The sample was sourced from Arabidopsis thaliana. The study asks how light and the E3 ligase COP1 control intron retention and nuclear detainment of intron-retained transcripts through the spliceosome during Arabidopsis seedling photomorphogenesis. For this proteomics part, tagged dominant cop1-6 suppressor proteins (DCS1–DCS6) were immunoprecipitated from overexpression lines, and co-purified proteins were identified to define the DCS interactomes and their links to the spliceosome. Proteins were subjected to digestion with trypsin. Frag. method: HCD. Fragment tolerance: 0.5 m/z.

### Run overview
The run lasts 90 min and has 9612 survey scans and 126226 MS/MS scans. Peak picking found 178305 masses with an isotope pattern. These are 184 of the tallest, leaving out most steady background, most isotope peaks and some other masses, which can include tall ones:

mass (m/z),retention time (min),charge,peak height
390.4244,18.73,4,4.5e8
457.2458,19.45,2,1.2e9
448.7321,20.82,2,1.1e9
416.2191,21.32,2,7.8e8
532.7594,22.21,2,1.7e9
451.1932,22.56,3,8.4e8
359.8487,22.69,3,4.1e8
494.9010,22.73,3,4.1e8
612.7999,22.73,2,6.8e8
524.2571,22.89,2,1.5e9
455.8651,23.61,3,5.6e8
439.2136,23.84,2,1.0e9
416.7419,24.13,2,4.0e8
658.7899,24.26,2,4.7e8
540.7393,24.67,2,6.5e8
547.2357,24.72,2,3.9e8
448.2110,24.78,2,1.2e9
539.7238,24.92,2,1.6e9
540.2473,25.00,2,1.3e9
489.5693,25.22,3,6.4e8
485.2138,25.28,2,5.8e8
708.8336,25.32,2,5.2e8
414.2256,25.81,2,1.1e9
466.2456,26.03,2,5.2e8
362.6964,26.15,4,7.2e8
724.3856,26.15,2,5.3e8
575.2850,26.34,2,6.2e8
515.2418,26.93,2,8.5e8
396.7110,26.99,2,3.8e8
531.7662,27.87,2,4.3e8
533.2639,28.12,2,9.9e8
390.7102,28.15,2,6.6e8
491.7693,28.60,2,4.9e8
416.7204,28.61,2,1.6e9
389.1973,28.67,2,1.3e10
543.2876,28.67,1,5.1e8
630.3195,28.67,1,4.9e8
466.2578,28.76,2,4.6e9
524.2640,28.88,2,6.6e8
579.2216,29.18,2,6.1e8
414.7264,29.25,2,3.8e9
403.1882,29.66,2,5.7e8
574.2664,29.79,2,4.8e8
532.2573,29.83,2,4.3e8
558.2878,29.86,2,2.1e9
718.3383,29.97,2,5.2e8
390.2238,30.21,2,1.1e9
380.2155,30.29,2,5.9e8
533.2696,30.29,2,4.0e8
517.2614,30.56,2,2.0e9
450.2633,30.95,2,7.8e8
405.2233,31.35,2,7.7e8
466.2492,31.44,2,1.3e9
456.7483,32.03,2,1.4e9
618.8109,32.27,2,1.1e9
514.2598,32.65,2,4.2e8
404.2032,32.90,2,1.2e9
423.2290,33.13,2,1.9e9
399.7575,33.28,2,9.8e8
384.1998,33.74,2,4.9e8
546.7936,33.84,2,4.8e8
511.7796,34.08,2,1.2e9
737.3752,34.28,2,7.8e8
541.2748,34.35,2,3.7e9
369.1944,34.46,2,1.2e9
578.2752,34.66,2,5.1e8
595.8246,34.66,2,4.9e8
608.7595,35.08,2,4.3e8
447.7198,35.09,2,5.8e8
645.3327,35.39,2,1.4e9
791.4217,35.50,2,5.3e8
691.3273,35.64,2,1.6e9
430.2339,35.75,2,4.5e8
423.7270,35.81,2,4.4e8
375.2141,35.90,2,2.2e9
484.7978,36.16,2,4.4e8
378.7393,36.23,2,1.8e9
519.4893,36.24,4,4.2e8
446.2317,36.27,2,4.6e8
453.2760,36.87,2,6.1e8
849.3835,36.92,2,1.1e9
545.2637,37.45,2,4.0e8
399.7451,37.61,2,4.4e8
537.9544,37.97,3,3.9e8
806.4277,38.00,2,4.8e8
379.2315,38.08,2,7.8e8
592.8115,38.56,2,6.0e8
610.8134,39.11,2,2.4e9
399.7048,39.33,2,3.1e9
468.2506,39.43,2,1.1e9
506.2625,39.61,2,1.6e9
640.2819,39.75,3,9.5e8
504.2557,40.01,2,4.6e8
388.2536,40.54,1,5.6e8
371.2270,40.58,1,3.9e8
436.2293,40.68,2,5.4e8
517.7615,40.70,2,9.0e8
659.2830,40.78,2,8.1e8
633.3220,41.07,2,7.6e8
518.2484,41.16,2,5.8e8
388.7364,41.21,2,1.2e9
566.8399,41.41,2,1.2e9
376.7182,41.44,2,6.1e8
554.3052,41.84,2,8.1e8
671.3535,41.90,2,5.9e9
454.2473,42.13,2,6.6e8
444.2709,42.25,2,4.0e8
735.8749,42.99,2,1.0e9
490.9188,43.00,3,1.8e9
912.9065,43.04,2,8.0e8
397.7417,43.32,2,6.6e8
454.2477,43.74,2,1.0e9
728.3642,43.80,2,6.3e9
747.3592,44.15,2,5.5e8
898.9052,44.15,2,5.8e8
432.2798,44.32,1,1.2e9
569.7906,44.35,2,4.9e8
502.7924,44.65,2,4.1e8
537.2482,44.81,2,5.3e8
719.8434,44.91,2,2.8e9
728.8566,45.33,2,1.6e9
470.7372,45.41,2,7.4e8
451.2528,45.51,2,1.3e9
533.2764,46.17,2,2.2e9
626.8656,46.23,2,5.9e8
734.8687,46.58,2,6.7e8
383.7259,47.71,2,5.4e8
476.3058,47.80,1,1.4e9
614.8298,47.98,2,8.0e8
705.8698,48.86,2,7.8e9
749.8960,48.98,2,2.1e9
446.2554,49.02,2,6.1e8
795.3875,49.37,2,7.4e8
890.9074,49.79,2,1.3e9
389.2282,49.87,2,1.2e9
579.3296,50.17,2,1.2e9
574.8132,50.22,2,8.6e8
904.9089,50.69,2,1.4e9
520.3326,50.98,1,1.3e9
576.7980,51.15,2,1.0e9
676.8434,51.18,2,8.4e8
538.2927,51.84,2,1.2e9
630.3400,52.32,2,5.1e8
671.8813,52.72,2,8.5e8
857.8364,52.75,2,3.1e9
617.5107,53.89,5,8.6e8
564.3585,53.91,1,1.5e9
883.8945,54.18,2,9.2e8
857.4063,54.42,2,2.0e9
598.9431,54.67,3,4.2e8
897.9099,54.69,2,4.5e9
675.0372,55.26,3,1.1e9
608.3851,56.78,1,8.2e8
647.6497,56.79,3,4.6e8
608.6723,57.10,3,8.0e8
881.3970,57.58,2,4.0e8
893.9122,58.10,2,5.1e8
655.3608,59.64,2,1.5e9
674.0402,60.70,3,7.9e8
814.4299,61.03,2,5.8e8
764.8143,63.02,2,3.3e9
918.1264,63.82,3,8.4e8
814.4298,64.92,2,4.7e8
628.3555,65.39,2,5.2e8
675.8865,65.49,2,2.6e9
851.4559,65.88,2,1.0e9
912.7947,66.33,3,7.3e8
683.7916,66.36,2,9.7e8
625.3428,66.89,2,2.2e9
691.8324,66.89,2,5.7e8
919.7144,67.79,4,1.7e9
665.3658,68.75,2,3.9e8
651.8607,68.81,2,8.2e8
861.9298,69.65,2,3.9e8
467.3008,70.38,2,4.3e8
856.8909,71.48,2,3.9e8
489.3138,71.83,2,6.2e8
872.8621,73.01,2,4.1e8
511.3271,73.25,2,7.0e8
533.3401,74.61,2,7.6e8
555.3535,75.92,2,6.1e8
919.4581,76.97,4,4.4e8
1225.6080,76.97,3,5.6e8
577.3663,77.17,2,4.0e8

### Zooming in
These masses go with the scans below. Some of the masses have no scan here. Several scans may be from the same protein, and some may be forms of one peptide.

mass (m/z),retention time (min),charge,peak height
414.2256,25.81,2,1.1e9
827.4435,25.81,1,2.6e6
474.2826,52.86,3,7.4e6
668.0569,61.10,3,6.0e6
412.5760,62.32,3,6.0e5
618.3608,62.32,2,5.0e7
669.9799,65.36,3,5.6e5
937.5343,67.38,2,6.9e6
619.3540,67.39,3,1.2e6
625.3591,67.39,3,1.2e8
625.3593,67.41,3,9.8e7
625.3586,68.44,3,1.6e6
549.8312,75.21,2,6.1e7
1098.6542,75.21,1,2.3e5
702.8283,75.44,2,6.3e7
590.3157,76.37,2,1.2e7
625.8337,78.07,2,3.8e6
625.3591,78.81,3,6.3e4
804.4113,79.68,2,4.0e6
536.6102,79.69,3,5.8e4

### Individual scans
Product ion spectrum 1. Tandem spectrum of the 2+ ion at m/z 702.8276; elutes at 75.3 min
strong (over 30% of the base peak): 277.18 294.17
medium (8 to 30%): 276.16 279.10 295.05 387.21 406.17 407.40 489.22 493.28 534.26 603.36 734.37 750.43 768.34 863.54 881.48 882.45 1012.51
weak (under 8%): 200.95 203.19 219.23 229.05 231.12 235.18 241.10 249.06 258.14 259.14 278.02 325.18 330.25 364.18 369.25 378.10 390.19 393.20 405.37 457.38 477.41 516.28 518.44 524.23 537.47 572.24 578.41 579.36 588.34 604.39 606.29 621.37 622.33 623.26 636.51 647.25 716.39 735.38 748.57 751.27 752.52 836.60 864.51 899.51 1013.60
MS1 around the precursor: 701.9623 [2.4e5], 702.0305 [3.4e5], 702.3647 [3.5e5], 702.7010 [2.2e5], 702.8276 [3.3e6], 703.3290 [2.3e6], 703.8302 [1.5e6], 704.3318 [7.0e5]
ID: LSFEEQFMVFQ
Confidence in the match: 99%
Source protein: ATP-dependent RNA helicase DEAH11, chloroplastic (At4g01020, P0CE10)
Assigned peaks:
y2 294.17
y2-NH3 277.18
b7 881.48
b6 734.37
b7 M+1 882.45
b7-H2O 863.54
y2-H2O 276.16
b8 1012.51
b6 M+1 735.38
b3-H2O 330.25
y4 524.23
y3 393.20
b5-H2O 588.34
b6-H2O 716.39
b5 606.29

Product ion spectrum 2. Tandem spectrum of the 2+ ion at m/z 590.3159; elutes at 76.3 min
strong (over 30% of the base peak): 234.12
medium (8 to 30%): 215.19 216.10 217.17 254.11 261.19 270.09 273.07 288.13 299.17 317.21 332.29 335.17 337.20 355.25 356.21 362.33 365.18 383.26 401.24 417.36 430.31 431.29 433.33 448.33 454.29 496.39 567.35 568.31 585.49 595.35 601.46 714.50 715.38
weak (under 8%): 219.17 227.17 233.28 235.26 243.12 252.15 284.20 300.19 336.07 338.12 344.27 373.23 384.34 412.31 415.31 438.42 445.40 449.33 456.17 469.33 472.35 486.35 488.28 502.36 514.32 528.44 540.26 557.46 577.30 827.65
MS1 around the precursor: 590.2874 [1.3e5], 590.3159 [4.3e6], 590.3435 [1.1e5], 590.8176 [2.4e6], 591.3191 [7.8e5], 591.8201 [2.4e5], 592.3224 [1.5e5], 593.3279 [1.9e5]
ID: EGTILAFLTSQ
Confidence in the match: 99%
Source protein: ATP-dependent RNA helicase DEAH11, chloroplastic (At4g01020, P0CE10) (or a close relative)
Assigned peaks:
y2 234.12
b4-H2O 383.26
y3 335.17
b6-H2O 567.35
b5-H2O 496.39
b3-H2O 270.09
y4 448.33
b3 288.13
b7-H2O 714.50
y2-H2O 216.10
b6-H2O M+1 568.31
b6 585.49
b4 401.24
y5 595.35
y3-H2O 317.21
b7-H2O M+1 715.38
a5 486.35
a4 373.23
y5-H2O 577.30
y4 M+1 449.33
b4-H2O M+1 384.34
b5 514.32

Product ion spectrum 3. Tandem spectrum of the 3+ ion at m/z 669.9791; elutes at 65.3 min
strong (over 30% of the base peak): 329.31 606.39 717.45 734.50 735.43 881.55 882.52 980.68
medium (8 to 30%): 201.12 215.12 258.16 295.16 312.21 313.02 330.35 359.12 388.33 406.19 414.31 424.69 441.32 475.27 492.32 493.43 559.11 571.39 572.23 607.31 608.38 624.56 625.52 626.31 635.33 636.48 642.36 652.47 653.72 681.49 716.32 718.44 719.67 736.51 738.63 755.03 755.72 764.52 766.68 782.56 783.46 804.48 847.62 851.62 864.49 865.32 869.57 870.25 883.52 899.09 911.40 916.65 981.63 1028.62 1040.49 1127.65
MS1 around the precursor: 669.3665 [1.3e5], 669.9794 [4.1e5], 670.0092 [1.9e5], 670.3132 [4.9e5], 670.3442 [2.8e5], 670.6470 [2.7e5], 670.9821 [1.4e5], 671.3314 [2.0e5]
ID: LSFEEQFM(ox)VFQNYPGR
Confidence in the match: 99%
Source protein: ATP-dependent RNA helicase DEAH11, chloroplastic (At4g01020, P0CE10)
Assigned peaks:
y6 734.50
y7 or b7 881.55
y5 or b5 606.39
y3 329.31
b6-NH3 or y6-NH3 717.45
y6 M+1 735.43
y8 980.68
y8 M+1 981.63
y4 492.32
b7-NH3 or y7-NH3 864.49
y12^2 766.68
b8 1028.62
y7^2 or b7^2 441.32
y9 or b9 1127.65

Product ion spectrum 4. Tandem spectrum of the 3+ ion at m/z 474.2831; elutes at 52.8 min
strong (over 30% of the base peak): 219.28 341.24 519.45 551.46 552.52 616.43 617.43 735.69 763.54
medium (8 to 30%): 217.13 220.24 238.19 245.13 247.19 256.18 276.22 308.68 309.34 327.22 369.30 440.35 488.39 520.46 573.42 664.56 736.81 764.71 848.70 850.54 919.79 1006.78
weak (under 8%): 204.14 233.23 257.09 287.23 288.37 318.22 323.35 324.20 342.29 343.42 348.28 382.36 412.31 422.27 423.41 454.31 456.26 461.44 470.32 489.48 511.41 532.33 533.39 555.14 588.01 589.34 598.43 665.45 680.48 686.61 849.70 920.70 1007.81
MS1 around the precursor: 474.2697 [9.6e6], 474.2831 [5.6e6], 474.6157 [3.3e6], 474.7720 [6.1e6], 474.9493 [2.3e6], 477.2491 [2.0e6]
ID: FVAPSAIALPLHGK
Confidence in the match: 99%
Source protein: ATP-dependent RNA helicase DEAH11, chloroplastic (At4g01020, P0CE10)
Assigned peaks:
y5 551.46
a2 219.28
y7 735.69
y3 341.24
b2 247.19
y7 M+1 736.81
y8 848.70
y6 664.56
y10 1006.78
b6 573.42
y5^2 276.22
y9 919.79
b7 686.61
y10 M+1 1007.81
y12^2 588.01
y9 M+1 920.70
y8 M+1 849.70
b3 318.22
y4 454.31
y6 M+1 665.45
y3-H2O 323.35

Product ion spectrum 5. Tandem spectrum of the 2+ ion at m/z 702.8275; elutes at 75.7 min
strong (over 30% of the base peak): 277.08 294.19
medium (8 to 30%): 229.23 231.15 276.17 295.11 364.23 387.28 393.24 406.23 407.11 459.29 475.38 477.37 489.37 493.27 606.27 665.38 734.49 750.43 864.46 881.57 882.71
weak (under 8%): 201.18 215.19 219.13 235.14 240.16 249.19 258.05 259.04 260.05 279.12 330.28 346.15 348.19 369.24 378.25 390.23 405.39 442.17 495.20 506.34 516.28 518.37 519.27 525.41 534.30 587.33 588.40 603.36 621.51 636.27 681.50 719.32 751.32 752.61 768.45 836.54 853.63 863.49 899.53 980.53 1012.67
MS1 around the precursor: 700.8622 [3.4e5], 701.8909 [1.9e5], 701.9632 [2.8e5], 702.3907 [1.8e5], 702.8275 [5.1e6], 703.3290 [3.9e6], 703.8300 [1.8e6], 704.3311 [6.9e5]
The same precursor as scan 1 and at about the same time. The peaks in common include that scan's b5, b6, b7, b8, y2 and y3.
ID: LSFEEQFMVFQ
Confidence in the match: 99%
Source protein: ATP-dependent RNA helicase DEAH11, chloroplastic (At4g01020, P0CE10)
Assigned peaks:
y2 294.19
y2-NH3 277.08
b7 881.57
b6 734.49
b7 M+1 882.71
y2-H2O 276.17
b4-H2O 459.29
b7-NH3 864.46
y3 393.24
b5 606.27
b4 477.37
b7-H2O 863.49
y4-H2O 506.34
b8 1012.67
b3-H2O 330.28
b2 201.18
b3 348.19

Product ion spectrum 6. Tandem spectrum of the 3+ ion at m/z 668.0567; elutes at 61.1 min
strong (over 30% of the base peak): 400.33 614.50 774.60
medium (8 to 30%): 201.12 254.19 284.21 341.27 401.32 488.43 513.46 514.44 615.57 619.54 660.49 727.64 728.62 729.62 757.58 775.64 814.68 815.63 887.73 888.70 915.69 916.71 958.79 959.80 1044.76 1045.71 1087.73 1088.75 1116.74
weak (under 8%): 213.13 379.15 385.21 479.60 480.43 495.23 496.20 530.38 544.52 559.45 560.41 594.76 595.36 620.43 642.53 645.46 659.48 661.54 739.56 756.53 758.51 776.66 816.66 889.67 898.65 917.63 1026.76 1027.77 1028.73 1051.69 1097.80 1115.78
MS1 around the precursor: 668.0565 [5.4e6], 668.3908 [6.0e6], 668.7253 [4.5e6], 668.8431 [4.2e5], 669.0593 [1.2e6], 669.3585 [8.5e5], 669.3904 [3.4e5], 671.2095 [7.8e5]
ID: KVIFATNIAETSLTIPGVK
Confidence in the match: 99%
Source protein: ATP-dependent RNA helicase DEAH11, chloroplastic (At4g01020, P0CE10) (or a close relative)
Assigned peaks:
y4 400.33
b7 774.60
y6 614.50
y7 727.64
y4 M+1 401.32
b7 M+1 775.64
y8 814.68
y9 915.69
b8 887.73
y10 1044.76
y8 M+1 815.63
y5 513.46
b9 958.79
b8 M+1 888.70
b7-NH3 757.58
y7 M+1 728.62
b6 660.49
y9 M+1 916.71
y10 M+1 1045.71
b10 1087.73
b3 341.27
b9 M+1 959.80
b10 M+1 1088.75
b4 488.43
y10-H2O 1026.76
b5 559.45
y11 1115.78
y11-H2O 1097.80
b6-H2O 642.53
b7-H2O 756.53
b6 M+1 661.54
y9-NH3 898.65
b7-NH3 M+1 758.51
b10^2 544.52

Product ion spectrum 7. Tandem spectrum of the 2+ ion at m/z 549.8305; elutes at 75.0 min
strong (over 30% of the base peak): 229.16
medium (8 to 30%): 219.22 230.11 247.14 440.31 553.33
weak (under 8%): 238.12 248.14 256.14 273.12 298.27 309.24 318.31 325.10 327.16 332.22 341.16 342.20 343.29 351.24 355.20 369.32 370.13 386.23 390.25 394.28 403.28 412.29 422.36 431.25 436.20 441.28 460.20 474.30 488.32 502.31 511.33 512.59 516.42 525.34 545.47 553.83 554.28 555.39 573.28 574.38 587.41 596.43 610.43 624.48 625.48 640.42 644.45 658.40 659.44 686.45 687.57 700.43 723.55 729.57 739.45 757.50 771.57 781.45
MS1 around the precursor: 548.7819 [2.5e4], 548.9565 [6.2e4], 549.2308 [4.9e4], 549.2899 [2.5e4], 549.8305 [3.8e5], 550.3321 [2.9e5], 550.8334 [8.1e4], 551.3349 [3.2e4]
Compared with scan 4, the neutral mass is about 322.18 Da lighter. The peaks in common include that scan's b2, b3, b6 and b7. Moved by the same mass: that scan's y5 to 229.16 (y2 here).
ID: FVAPSAIALPL
Confidence in the match: 99%
Source protein: ATP-dependent RNA helicase DEAH11, chloroplastic (At4g01020, P0CE10)
Assigned peaks:
y2 229.16
a2 219.22
b2 247.14
b8 757.50
b5 502.31
b6 573.28
b7 686.45
a7 658.40
b3 318.31
a5 474.30
b8-H2O 739.45
b7 M+1 687.57
b6 M+1 574.38

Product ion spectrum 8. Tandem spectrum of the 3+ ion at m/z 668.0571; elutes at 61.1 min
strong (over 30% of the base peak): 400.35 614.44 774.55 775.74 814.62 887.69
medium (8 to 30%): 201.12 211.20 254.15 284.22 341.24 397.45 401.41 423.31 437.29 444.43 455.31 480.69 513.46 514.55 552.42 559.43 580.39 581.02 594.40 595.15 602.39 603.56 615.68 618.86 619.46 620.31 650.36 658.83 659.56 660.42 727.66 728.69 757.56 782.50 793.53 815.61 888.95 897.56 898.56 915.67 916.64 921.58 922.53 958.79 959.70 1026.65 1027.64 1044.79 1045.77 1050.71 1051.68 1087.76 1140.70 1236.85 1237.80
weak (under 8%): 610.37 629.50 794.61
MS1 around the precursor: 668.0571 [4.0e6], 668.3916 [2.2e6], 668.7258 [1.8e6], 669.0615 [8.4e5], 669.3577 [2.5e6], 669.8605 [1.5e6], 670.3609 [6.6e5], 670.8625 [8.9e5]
The same precursor as scan 6 and at about the same time. Recurring here: that scan's b10, y4, y5, y6, y7, y8, y9 and y10.
ID: KVIFATNIAETSLTIPGVK
Confidence in the match: 99%
Source protein: ATP-dependent RNA helicase DEAH11, chloroplastic (At4g01020, P0CE10) (or a close relative)
Assigned peaks:
y4 400.35
b7 774.55
y6 614.44
b8 887.69
b7 M+1 775.74
y8 814.62
y7 727.66
y9 915.67
b11^2 595.15
y5 513.46
y4 M+1 401.41
y10 1044.79
b10 1087.76
y8 M+1 815.61
b6 660.42
b9 958.79
b7-NH3 757.56
y10 M+1 1045.77
b9 M+1 959.70
y7 M+1 728.69
y9 M+1 916.64
b5 559.43
y5 M+1 514.55
b8^2 444.43
b12-H2O^2 629.50

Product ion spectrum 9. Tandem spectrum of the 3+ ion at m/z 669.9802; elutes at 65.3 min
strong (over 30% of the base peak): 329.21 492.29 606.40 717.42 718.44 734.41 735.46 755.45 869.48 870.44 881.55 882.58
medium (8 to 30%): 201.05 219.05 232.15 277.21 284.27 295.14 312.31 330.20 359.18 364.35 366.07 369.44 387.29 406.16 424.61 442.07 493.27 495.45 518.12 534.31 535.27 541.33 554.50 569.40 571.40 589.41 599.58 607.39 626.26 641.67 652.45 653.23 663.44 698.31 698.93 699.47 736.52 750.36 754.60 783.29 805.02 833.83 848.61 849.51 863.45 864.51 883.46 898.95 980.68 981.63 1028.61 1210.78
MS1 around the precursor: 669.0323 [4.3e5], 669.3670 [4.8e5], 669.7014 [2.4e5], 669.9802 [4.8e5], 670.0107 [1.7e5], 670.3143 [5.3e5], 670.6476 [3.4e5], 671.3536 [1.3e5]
Same precursor as scan 3 and at about the same time. The peaks in common include that scan's b8, y3, y4 and y8.
ID: LSFEEQFM(ox)VFQNYPGR
Confidence in the match: 99%
Source protein: ATP-dependent RNA helicase DEAH11, chloroplastic (At4g01020, P0CE10)
Assigned peaks:
y6 or b6 734.41
y7 881.55
y5 or b5 606.40
y3 329.21
b6-NH3 or y6-NH3 717.42
y7 M+1 882.58
y4 492.29
y8 980.68
b7-NH3 or y7-NH3 864.51
y3-NH3 312.31
y8 M+1 981.63
y5-NH3 589.41
b8 1028.61
y2 232.15
b7-H2O or y7-H2O 863.45

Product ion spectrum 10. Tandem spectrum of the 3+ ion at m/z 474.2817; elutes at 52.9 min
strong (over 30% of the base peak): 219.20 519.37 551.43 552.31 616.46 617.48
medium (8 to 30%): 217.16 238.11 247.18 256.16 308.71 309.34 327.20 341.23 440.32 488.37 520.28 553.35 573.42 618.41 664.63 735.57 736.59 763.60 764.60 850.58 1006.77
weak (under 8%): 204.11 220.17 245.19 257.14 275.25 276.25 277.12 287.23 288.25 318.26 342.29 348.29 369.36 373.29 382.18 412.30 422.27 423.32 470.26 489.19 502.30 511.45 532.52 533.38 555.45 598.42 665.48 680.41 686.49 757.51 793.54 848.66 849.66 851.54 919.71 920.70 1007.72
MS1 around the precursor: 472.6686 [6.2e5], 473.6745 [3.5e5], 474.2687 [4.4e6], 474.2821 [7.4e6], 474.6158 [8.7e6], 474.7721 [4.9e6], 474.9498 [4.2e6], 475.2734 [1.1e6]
Same precursor as scan 4 and at about the same time. The peaks in common include scan 4's b7, y3, y5, y6, y7, y8, y9 and y10.
ID: FVAPSAIALPLHGK
Confidence in the match: 99%
Source protein: ATP-dependent RNA helicase DEAH11, chloroplastic (At4g01020, P0CE10)
Assigned peaks:
y5 551.43
a2 219.20
y3 341.23
y7 735.57
b2 247.18
b6 573.42
y10 1006.77
y6 664.63
y8 848.66
y10 M+1 1007.72
y9 919.71
y5-H2O 533.38
y2 204.11
b5 502.30
y8 M+1 849.66
b7 686.49
b6-H2O 555.45
y9 M+1 920.70
b8 757.51
b3 318.26

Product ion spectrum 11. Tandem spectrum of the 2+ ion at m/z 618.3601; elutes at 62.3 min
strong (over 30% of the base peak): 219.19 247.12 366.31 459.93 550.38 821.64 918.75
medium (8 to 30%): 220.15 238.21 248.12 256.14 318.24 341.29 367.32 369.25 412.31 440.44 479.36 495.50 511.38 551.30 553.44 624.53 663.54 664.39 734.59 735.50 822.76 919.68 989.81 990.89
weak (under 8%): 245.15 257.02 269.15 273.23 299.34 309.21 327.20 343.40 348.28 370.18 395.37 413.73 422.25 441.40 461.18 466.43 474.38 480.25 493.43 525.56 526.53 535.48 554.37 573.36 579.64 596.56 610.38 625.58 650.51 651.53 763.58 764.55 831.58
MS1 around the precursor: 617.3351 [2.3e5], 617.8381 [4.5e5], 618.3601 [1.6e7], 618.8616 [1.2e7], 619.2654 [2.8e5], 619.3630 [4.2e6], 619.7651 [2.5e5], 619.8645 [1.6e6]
Against scan 7, the neutral mass is about 137.06 Da heavier. The peaks in common include scan 7's b2, b3 and b6. Moved by the same mass: scan 7's y2 to 366.31 (y3 here).
ID: FVAPSAIALPLH
Confidence in the match: 99%
Source protein: ATP-dependent RNA helicase DEAH11, chloroplastic (At4g01020, P0CE10)
Assigned peaks:
y3 366.31
a2 219.19
b2 247.12
y9^2 459.93
y9 918.75
y8 821.64
y5 550.38
y9 M+1 919.68
y4 479.36
y7 734.59
y8 M+1 822.76
y3 M+1 367.32
y6 663.54
y10 989.81
y10^2 495.50
b3 318.24
y7 M+1 735.50
y5 M+1 551.30
y6 M+1 664.39
y4 M+1 480.25
y2 269.15
y3-H2O 348.28
a5 474.38
b6 573.36

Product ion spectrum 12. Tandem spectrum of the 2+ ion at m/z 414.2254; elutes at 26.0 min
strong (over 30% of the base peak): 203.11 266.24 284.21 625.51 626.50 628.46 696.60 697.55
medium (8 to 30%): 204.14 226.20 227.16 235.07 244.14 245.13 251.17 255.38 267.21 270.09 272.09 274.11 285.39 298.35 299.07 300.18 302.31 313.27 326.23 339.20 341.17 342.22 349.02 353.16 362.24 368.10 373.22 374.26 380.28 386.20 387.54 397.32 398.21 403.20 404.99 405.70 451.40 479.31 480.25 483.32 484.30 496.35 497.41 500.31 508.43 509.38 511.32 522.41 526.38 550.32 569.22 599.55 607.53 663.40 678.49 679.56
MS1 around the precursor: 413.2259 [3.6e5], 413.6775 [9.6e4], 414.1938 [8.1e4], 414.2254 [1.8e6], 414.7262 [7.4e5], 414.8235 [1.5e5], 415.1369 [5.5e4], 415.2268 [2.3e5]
ID: MAVEIHK
Confidence in the match: 98%
Source protein: ATP-dependent RNA helicase DEAH11, chloroplastic (At4g01020, P0CE10) (or a close relative)
Assigned peaks:
y5 625.51
y2 284.21
y6 696.60
b2 203.11
y6 M+1 697.55
y5 M+1 626.50
y2-H2O 266.24
y3 397.32
y3-NH3 380.28
y4 526.38
y6-H2O 678.49
b3 302.31
b6-H2O 663.40

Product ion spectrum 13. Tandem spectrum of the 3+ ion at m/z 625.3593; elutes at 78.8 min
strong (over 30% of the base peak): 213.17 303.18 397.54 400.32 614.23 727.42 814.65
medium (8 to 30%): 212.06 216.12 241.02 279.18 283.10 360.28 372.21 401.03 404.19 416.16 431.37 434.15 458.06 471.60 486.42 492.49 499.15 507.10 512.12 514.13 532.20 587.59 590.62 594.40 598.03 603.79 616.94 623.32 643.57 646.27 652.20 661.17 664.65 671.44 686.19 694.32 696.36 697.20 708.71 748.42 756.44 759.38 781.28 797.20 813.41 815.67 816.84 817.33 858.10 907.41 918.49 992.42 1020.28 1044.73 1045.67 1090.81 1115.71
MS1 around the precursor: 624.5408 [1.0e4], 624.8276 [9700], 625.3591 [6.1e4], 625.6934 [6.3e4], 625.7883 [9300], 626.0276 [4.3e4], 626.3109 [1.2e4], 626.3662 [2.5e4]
Against scan 6, this peptide measures about 128.09 Da lighter. Recurring here: that scan's y4, y6, y7, y8, y10 and y11. Moved by the same mass: scan 6's b3 to 213.17 (b2 here), b4 to 360.28 (b3 here), b5 to 431.37 (b4 here), b6 to 532.20 (b5 here), b7 to 646.27 (b6 here).
ID: VIFATNIAETSLTIPGVK
Confidence in the match: 99%
Source protein: ATP-dependent RNA helicase DEAH11, chloroplastic (At4g01020, P0CE10) (or a close relative)
Assigned peaks:
y4 400.32
y6 614.23
b2 213.17
y8 814.65
y7 727.42
y3 303.18
y10 1044.73
b7 759.38
b5 532.20
b6 646.27
b3 360.28
y11 1115.71
b8-NH3 813.41
y8 M+1 815.67
y10 M+1 1045.67
b4 431.37

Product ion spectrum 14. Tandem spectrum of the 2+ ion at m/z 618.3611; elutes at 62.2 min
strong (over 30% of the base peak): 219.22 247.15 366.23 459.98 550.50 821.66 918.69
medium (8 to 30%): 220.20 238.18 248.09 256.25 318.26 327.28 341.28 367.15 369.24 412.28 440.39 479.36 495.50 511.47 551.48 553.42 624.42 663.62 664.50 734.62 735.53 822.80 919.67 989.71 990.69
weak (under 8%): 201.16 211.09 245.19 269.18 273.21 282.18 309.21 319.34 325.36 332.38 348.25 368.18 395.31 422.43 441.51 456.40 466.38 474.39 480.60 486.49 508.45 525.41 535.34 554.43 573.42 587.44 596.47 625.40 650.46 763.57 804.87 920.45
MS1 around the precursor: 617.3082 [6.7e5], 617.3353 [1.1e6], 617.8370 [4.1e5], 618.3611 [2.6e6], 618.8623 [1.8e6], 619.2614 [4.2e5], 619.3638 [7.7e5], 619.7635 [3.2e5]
The same precursor as scan 11 and at about the same time. Shared peaks include scan 11's y5, y6, y7, y8, y9, y9^2, y10 and y10^2.
ID: FVAPSAIALPLH
Confidence in the match: 99%
Source protein: ATP-dependent RNA helicase DEAH11, chloroplastic (At4g01020, P0CE10)
Assigned peaks:
y3 366.23
a2 219.22
b2 247.15
y9^2 459.98
y9 918.69
y5 550.50
y8 821.66
y9 M+1 919.67
y10 989.71
y4 479.36
y6 663.62
y3 M+1 367.15
y7 734.62
b3 318.26
y8 M+1 822.80
y5 M+1 551.48
y10^2 495.50
y10 M+1 990.69
y7 M+1 735.53
y6 M+1 664.50
a5 474.39
y2 269.18
b6 573.42
y3-H2O 348.25
y6^2 332.38

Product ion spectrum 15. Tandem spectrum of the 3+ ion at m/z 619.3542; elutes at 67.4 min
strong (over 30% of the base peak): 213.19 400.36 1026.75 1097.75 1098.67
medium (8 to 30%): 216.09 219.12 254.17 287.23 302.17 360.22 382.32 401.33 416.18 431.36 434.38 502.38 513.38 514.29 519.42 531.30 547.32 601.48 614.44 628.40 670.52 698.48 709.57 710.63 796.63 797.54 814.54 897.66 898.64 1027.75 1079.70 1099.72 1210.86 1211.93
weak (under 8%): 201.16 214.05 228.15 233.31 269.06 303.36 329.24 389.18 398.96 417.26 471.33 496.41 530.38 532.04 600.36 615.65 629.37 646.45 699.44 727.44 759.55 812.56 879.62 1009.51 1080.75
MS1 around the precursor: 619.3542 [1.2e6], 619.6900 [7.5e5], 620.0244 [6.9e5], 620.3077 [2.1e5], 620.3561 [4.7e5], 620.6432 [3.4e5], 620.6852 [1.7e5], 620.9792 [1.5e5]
ID: VIFATNIAET(-h2o)SLTIPGVK
Confidence in the match: 45%
Next best: VIFATNIAETS(-h2o)LTIPGVK 25%; VIFATNIAE(-h2o)TSLTIPGVK 20%
Positional isomers that this scan does not fully resolve.
Source protein: ATP-dependent RNA helicase DEAH11, chloroplastic (At4g01020, P0CE10) (or a close relative)
Assigned peaks, taking the likeliest candidate:
y4 400.36
y11 1097.75
b2 213.19
y11 M+1 1098.67
y10 1026.75
y9 897.66
y8-H2O 796.63
y4 M+1 401.33
y10 M+1 1027.75
y6 614.44
y11-H2O 1079.70
y9 M+1 898.64
y7-H2O 709.57
y8 814.54
b5-H2O or y10^2 514.29
b3 360.22
y4-H2O 382.32
b6-H2O 628.40
b4 431.36
y12 1210.86
y5 513.38
y7 727.44
y11-H2O M+1 1080.75
b7 759.55
b9-H2O^2 471.33
y2-H2O 228.15
b6 646.45
y5-NH3 496.41
b8-H2O 812.56

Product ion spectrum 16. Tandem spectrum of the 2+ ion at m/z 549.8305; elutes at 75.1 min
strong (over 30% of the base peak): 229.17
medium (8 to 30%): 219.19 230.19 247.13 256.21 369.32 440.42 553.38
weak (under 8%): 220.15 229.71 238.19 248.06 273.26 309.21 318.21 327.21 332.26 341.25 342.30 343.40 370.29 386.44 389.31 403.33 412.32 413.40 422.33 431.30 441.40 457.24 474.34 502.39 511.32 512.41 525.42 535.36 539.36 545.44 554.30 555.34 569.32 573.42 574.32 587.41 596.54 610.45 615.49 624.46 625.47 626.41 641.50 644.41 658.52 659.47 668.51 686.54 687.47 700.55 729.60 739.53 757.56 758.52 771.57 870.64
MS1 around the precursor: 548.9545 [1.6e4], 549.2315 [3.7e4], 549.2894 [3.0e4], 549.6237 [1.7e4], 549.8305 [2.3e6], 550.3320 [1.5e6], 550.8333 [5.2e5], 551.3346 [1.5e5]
The same precursor as scan 7 and at about the same time. Recurring here: scan 7's b2, b3, b5, b6, b7, b8 and y2.
ID: FVAPSAIALPL
Confidence in the match: 99%
Source protein: ATP-dependent RNA helicase DEAH11, chloroplastic (At4g01020, P0CE10)
Assigned peaks:
y2 229.17
a2 219.19
b2 247.13
b8 757.56
b7 686.54
b6 573.42
b8 M+1 758.52
b3 318.21
b5 502.39
b7 M+1 687.47
b6 M+1 574.32

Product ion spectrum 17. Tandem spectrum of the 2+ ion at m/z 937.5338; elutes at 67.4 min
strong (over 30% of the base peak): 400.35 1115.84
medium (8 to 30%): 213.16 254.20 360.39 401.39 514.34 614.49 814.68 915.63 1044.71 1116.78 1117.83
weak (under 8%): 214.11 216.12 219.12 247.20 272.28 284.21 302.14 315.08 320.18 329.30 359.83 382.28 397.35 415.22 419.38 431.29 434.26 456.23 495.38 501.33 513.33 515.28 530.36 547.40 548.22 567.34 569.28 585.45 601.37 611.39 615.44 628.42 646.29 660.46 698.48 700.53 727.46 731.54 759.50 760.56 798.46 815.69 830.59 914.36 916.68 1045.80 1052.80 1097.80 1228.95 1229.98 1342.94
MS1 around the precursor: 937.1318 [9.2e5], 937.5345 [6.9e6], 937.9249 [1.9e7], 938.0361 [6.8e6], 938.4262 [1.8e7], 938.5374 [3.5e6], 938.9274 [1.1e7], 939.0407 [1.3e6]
The same neutral mass as scan 13, at another charge, but 11 min earlier. The peaks in common include scan 13's b6, b7, y4, y6, y7, y8, y10 and y11.
ID: VIFATNIAETSLTIPGVK
Confidence in the match: 99%
Source protein: ATP-dependent RNA helicase DEAH11, chloroplastic (At4g01020, P0CE10) (or a close relative)
Assigned peaks:
y4 400.35
y11 1115.84
y4 M+1 401.39
b2 213.16
y11 M+1 1116.78
b3 360.39
y10 1044.71
y8 814.68
y9 915.63
y6 614.49
b5-H2O 514.34
y5 513.33
y9 M+1 916.68
y10 M+1 1045.80
y13 1342.94
b4 431.29
b6 646.29
b7 759.50
y12 1228.95
y11-H2O 1097.80
b6-H2O 628.42
y5-H2O 495.38
b8 830.59
y7 727.46
y8 M+1 815.69
y6 M+1 615.44
a7 731.54
y12 M+1 1229.98
y4-H2O 382.28

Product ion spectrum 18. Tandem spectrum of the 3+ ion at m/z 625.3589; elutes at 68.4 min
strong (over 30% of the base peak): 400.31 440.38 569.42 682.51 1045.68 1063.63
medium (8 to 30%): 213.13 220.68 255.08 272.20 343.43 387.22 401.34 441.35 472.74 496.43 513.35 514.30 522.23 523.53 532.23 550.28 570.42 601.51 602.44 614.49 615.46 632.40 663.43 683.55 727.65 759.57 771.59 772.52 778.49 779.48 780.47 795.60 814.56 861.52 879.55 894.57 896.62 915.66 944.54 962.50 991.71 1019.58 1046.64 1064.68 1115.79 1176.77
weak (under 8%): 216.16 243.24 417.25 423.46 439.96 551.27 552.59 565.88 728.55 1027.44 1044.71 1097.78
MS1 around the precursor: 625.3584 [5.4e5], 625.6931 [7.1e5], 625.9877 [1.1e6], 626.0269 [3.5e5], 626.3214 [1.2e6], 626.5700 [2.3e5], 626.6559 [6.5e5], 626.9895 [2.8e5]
Same precursor as scan 13, but 10 min earlier. The peaks in common include scan 13's b5, b7, y4, y6, y7, y8, y10 and y11.
ID: VIFATNIAETSLTIPGVK
Confidence in the match: 99%
Source protein: ATP-dependent RNA helicase DEAH11, chloroplastic (At4g01020, P0CE10) (or a close relative)
Assigned peaks:
y4 400.31
y6 614.49
b2 213.13
b5 532.23
y4 M+1 401.34
y8 814.56
y5 513.35
y5-NH3 496.43
y7 727.65
y11 1115.79
y6 M+1 615.46
b7 759.57
y9 915.66
y10 1044.71
y11-H2O 1097.78
b4^2 216.16
y7 M+1 728.55

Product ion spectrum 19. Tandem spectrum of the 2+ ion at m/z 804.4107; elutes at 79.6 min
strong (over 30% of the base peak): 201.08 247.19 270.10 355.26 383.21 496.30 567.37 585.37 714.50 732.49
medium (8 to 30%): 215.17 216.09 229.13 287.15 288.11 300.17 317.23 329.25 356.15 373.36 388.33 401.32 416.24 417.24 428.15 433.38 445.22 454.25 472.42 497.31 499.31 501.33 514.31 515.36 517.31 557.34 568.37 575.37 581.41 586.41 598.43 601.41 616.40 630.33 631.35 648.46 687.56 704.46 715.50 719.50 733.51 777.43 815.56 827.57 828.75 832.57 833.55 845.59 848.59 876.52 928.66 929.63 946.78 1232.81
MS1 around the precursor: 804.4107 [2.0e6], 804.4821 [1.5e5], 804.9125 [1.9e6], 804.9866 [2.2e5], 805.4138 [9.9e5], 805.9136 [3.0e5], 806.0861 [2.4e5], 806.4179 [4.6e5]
Relative to scan 2, this peptide measures about 428.19 Da heavier. The peaks in common include scan 2's b3, b4, b5 and b6. Moved by the same mass: scan 2's y4 to 876.52 (y8 here).
ID: EGTILAFLTSQAEVE
Confidence in the match: 99%
Source protein: ATP-dependent RNA helicase DEAH11, chloroplastic (At4g01020, P0CE10) (or a close relative)
Assigned peaks:
y2 247.19
b6-H2O 567.37
b7-H2O 714.50
b4-H2O 383.21
b6 585.37
b5-H2O 496.30
b7 732.49
b3-H2O 270.10
b3 288.11
b8-H2O 827.57
b4 401.32
b5 514.31
b7-H2O M+1 715.50
b9-H2O 928.66
b8 845.59
y2-H2O 229.13
a6 or y5-H2O 557.34
b9-H2O M+1 929.63
b7 M+1 733.51
b5-H2O M+1 497.31
b12 1232.81
y5 575.37
b6-H2O M+1 568.37
b6 M+1 586.41
y8 876.52
a7 704.46

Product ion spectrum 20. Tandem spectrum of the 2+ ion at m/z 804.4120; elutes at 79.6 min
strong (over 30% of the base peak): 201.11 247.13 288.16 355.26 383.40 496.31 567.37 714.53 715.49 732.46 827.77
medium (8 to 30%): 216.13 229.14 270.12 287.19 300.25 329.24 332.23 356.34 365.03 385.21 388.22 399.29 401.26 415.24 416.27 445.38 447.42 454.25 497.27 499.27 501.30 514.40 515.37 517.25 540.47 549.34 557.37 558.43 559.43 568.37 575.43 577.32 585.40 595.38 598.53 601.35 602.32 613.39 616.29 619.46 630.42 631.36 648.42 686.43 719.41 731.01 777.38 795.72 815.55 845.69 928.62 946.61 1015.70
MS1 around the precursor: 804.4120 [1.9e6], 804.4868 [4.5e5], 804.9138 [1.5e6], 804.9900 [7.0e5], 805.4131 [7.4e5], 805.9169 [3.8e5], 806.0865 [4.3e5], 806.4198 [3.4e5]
Same precursor as scan 19 and at about the same time. Recurring here: scan 19's b3, b4, b5, b6, b7, y2 and y5.
ID: EGTILAFLTSQAEVE
Confidence in the match: 99%
Source protein: ATP-dependent RNA helicase DEAH11, chloroplastic (At4g01020, P0CE10) (or a close relative)
Assigned peaks:
y2 247.13
b7-H2O 714.53
b6-H2O 567.37
b7 732.46
b5-H2O 496.31
b3 288.16
b7-H2O M+1 715.49
b6 585.40
b4 401.26
b3-H2O 270.12
b5 514.40
b6-H2O M+1 568.37
b9 946.61
a6 557.37
y2-H2O 229.14
precursor-H2O^2 795.72
y5 575.43
b9-H2O 928.62
b10-H2O 1015.70

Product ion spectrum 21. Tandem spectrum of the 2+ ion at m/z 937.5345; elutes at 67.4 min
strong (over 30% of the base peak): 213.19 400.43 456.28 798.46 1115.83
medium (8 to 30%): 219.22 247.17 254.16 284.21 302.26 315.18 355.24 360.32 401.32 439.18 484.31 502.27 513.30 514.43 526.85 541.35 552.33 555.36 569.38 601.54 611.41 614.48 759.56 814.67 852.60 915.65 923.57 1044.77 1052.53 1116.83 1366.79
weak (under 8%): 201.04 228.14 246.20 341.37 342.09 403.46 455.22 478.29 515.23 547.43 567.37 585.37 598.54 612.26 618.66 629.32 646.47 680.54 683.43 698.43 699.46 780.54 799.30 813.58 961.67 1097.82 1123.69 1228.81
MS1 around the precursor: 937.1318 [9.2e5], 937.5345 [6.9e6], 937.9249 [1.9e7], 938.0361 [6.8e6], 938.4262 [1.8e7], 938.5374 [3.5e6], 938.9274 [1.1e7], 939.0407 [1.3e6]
Same neutral mass as scan 18, at another charge. The peaks in common include scan 18's b7, y4, y5, y6, y8, y9, y10 and y11.
ID: VIFATNIAETSLTIPGVK
Confidence in the match: 99%
Source protein: ATP-dependent RNA helicase DEAH11, chloroplastic (At4g01020, P0CE10) (or a close relative)
Assigned peaks:
y4 400.43
y11 1115.83
b2 213.19
y4 M+1 401.32
b3 360.32
y10 1044.77
y9 915.65
y5 513.30
y11 M+1 1116.83
y6 614.48
y8 814.67
b7 759.56
y11-H2O 1097.82
y12 1228.81
b6-NH3 629.32
y2 246.20
b6 646.47
b8-NH3 813.58
a4 403.46
y2-H2O 228.14

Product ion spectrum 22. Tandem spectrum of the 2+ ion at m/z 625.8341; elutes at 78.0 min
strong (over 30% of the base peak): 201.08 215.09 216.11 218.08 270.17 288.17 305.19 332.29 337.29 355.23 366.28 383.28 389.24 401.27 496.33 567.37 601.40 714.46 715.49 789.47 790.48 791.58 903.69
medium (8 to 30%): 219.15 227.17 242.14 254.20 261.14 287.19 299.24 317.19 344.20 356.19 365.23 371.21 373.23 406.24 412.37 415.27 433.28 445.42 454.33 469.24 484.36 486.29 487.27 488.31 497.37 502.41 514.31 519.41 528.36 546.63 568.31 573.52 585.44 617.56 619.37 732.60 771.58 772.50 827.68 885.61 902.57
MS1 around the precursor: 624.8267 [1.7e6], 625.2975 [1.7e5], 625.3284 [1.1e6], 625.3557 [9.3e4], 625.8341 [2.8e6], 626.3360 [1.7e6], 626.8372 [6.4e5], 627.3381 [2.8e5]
Compared with scan 2, the neutral mass is about 71.04 Da heavier. The peaks in common include scan 2's b3, b4, b5 and b6. Moved by the same mass: scan 2's y2 to 305.19 (y3 here), y3 to 406.24 (y4 here), y4 to 519.41 (y5 here).
ID: EGTILAFLTSQA
Confidence in the match: 99%
Source protein: ATP-dependent RNA helicase DEAH11, chloroplastic (At4g01020, P0CE10) (or a close relative)
Assigned peaks:
b3 288.17
b4-H2O 383.28
b6-H2O 567.37
b7-H2O 714.46
b3-H2O 270.17
y2 218.08
y3 305.19
b5-H2O 496.33
b4 401.27
b7-H2O M+1 715.49
y4 406.24
b6 585.44
a5 486.29
b6-H2O M+1 568.31
b5 514.31
a4 373.23
y5 519.41
y3-H2O 287.19

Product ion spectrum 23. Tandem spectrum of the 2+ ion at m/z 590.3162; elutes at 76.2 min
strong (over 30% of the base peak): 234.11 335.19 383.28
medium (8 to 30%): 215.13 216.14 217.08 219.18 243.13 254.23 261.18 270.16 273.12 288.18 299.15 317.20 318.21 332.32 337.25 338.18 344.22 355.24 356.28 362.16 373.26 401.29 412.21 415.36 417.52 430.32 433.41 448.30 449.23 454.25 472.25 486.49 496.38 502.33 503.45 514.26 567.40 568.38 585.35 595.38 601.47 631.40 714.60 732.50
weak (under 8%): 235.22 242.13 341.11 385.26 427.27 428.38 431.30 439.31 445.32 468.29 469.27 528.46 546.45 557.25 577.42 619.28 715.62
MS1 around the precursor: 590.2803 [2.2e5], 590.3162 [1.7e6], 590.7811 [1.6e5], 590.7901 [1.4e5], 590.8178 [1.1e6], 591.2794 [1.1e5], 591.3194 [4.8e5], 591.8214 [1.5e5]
The same precursor as scan 2 and at about the same time. Recurring here: that scan's b3, b4, b5, b6, y2, y3, y4 and y5.
ID: EGTILAFLTSQ
Confidence in the match: 99%
Source protein: ATP-dependent RNA helicase DEAH11, chloroplastic (At4g01020, P0CE10) (or a close relative)
Assigned peaks:
y2 234.11
b4-H2O 383.28
y3 335.19
b3-H2O 270.16
y2-NH3 217.08
y4 448.30
b3 288.18
y2-H2O 216.14
y3-H2O 317.20
b6 585.35
b5 514.26
b4 401.29
a4 373.26
b7 732.50
y5 595.38
y5-H2O 577.42

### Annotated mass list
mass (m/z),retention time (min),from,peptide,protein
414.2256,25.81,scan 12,MAVEIHK,At4g01020 (or a close relative)
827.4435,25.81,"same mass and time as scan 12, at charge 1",MAVEIHK,At4g01020 (or a close relative)
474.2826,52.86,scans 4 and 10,FVAPSAIALPLHGK,At4g01020
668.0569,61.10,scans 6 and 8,KVIFATNIAETSLTIPGVK,At4g01020 (or a close relative)
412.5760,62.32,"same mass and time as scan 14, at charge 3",FVAPSAIALPLH,At4g01020
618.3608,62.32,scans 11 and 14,FVAPSAIALPLH,At4g01020
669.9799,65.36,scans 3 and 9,LSFEEQFM(ox)VFQNYPGR,At4g01020
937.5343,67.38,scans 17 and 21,VIFATNIAETSLTIPGVK,At4g01020 (or a close relative)
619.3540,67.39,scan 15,VIFATNIAET(-h2o)SLTIPGVK (site uncertain),At4g01020 (or a close relative)
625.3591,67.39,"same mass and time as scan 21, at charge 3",VIFATNIAETSLTIPGVK,At4g01020 (or a close relative)
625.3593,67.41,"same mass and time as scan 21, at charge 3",VIFATNIAETSLTIPGVK,At4g01020 (or a close relative)
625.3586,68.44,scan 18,VIFATNIAETSLTIPGVK,At4g01020 (or a close relative)
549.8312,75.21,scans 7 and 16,FVAPSAIALPL,At4g01020
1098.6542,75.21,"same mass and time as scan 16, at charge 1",FVAPSAIALPL,At4g01020
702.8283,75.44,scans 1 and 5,LSFEEQFMVFQ,At4g01020
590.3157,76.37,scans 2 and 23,EGTILAFLTSQ,At4g01020 (or a close relative)
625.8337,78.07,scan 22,EGTILAFLTSQA,At4g01020 (or a close relative)
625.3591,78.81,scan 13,VIFATNIAETSLTIPGVK,At4g01020 (or a close relative)
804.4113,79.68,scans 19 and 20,EGTILAFLTSQAEVE,At4g01020 (or a close relative)
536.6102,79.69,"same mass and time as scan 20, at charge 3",EGTILAFLTSQAEVE,At4g01020 (or a close relative)

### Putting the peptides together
- Scans 1, 2, 3, 4, 5, 6, 7, 8, 9, 10, 11, 12, 13, 14, 15, 16, 17, 18, 19, 20, 21, 22 and 23: 11 peptides of ATP-dependent RNA helicase DEAH11, chloroplastic (At4g01020, P0CE10). These scans cover residues 511-517, 521-535, 541-570 and 572-590 of its 1787 residues. 6 of the peptides could also come from a close relative.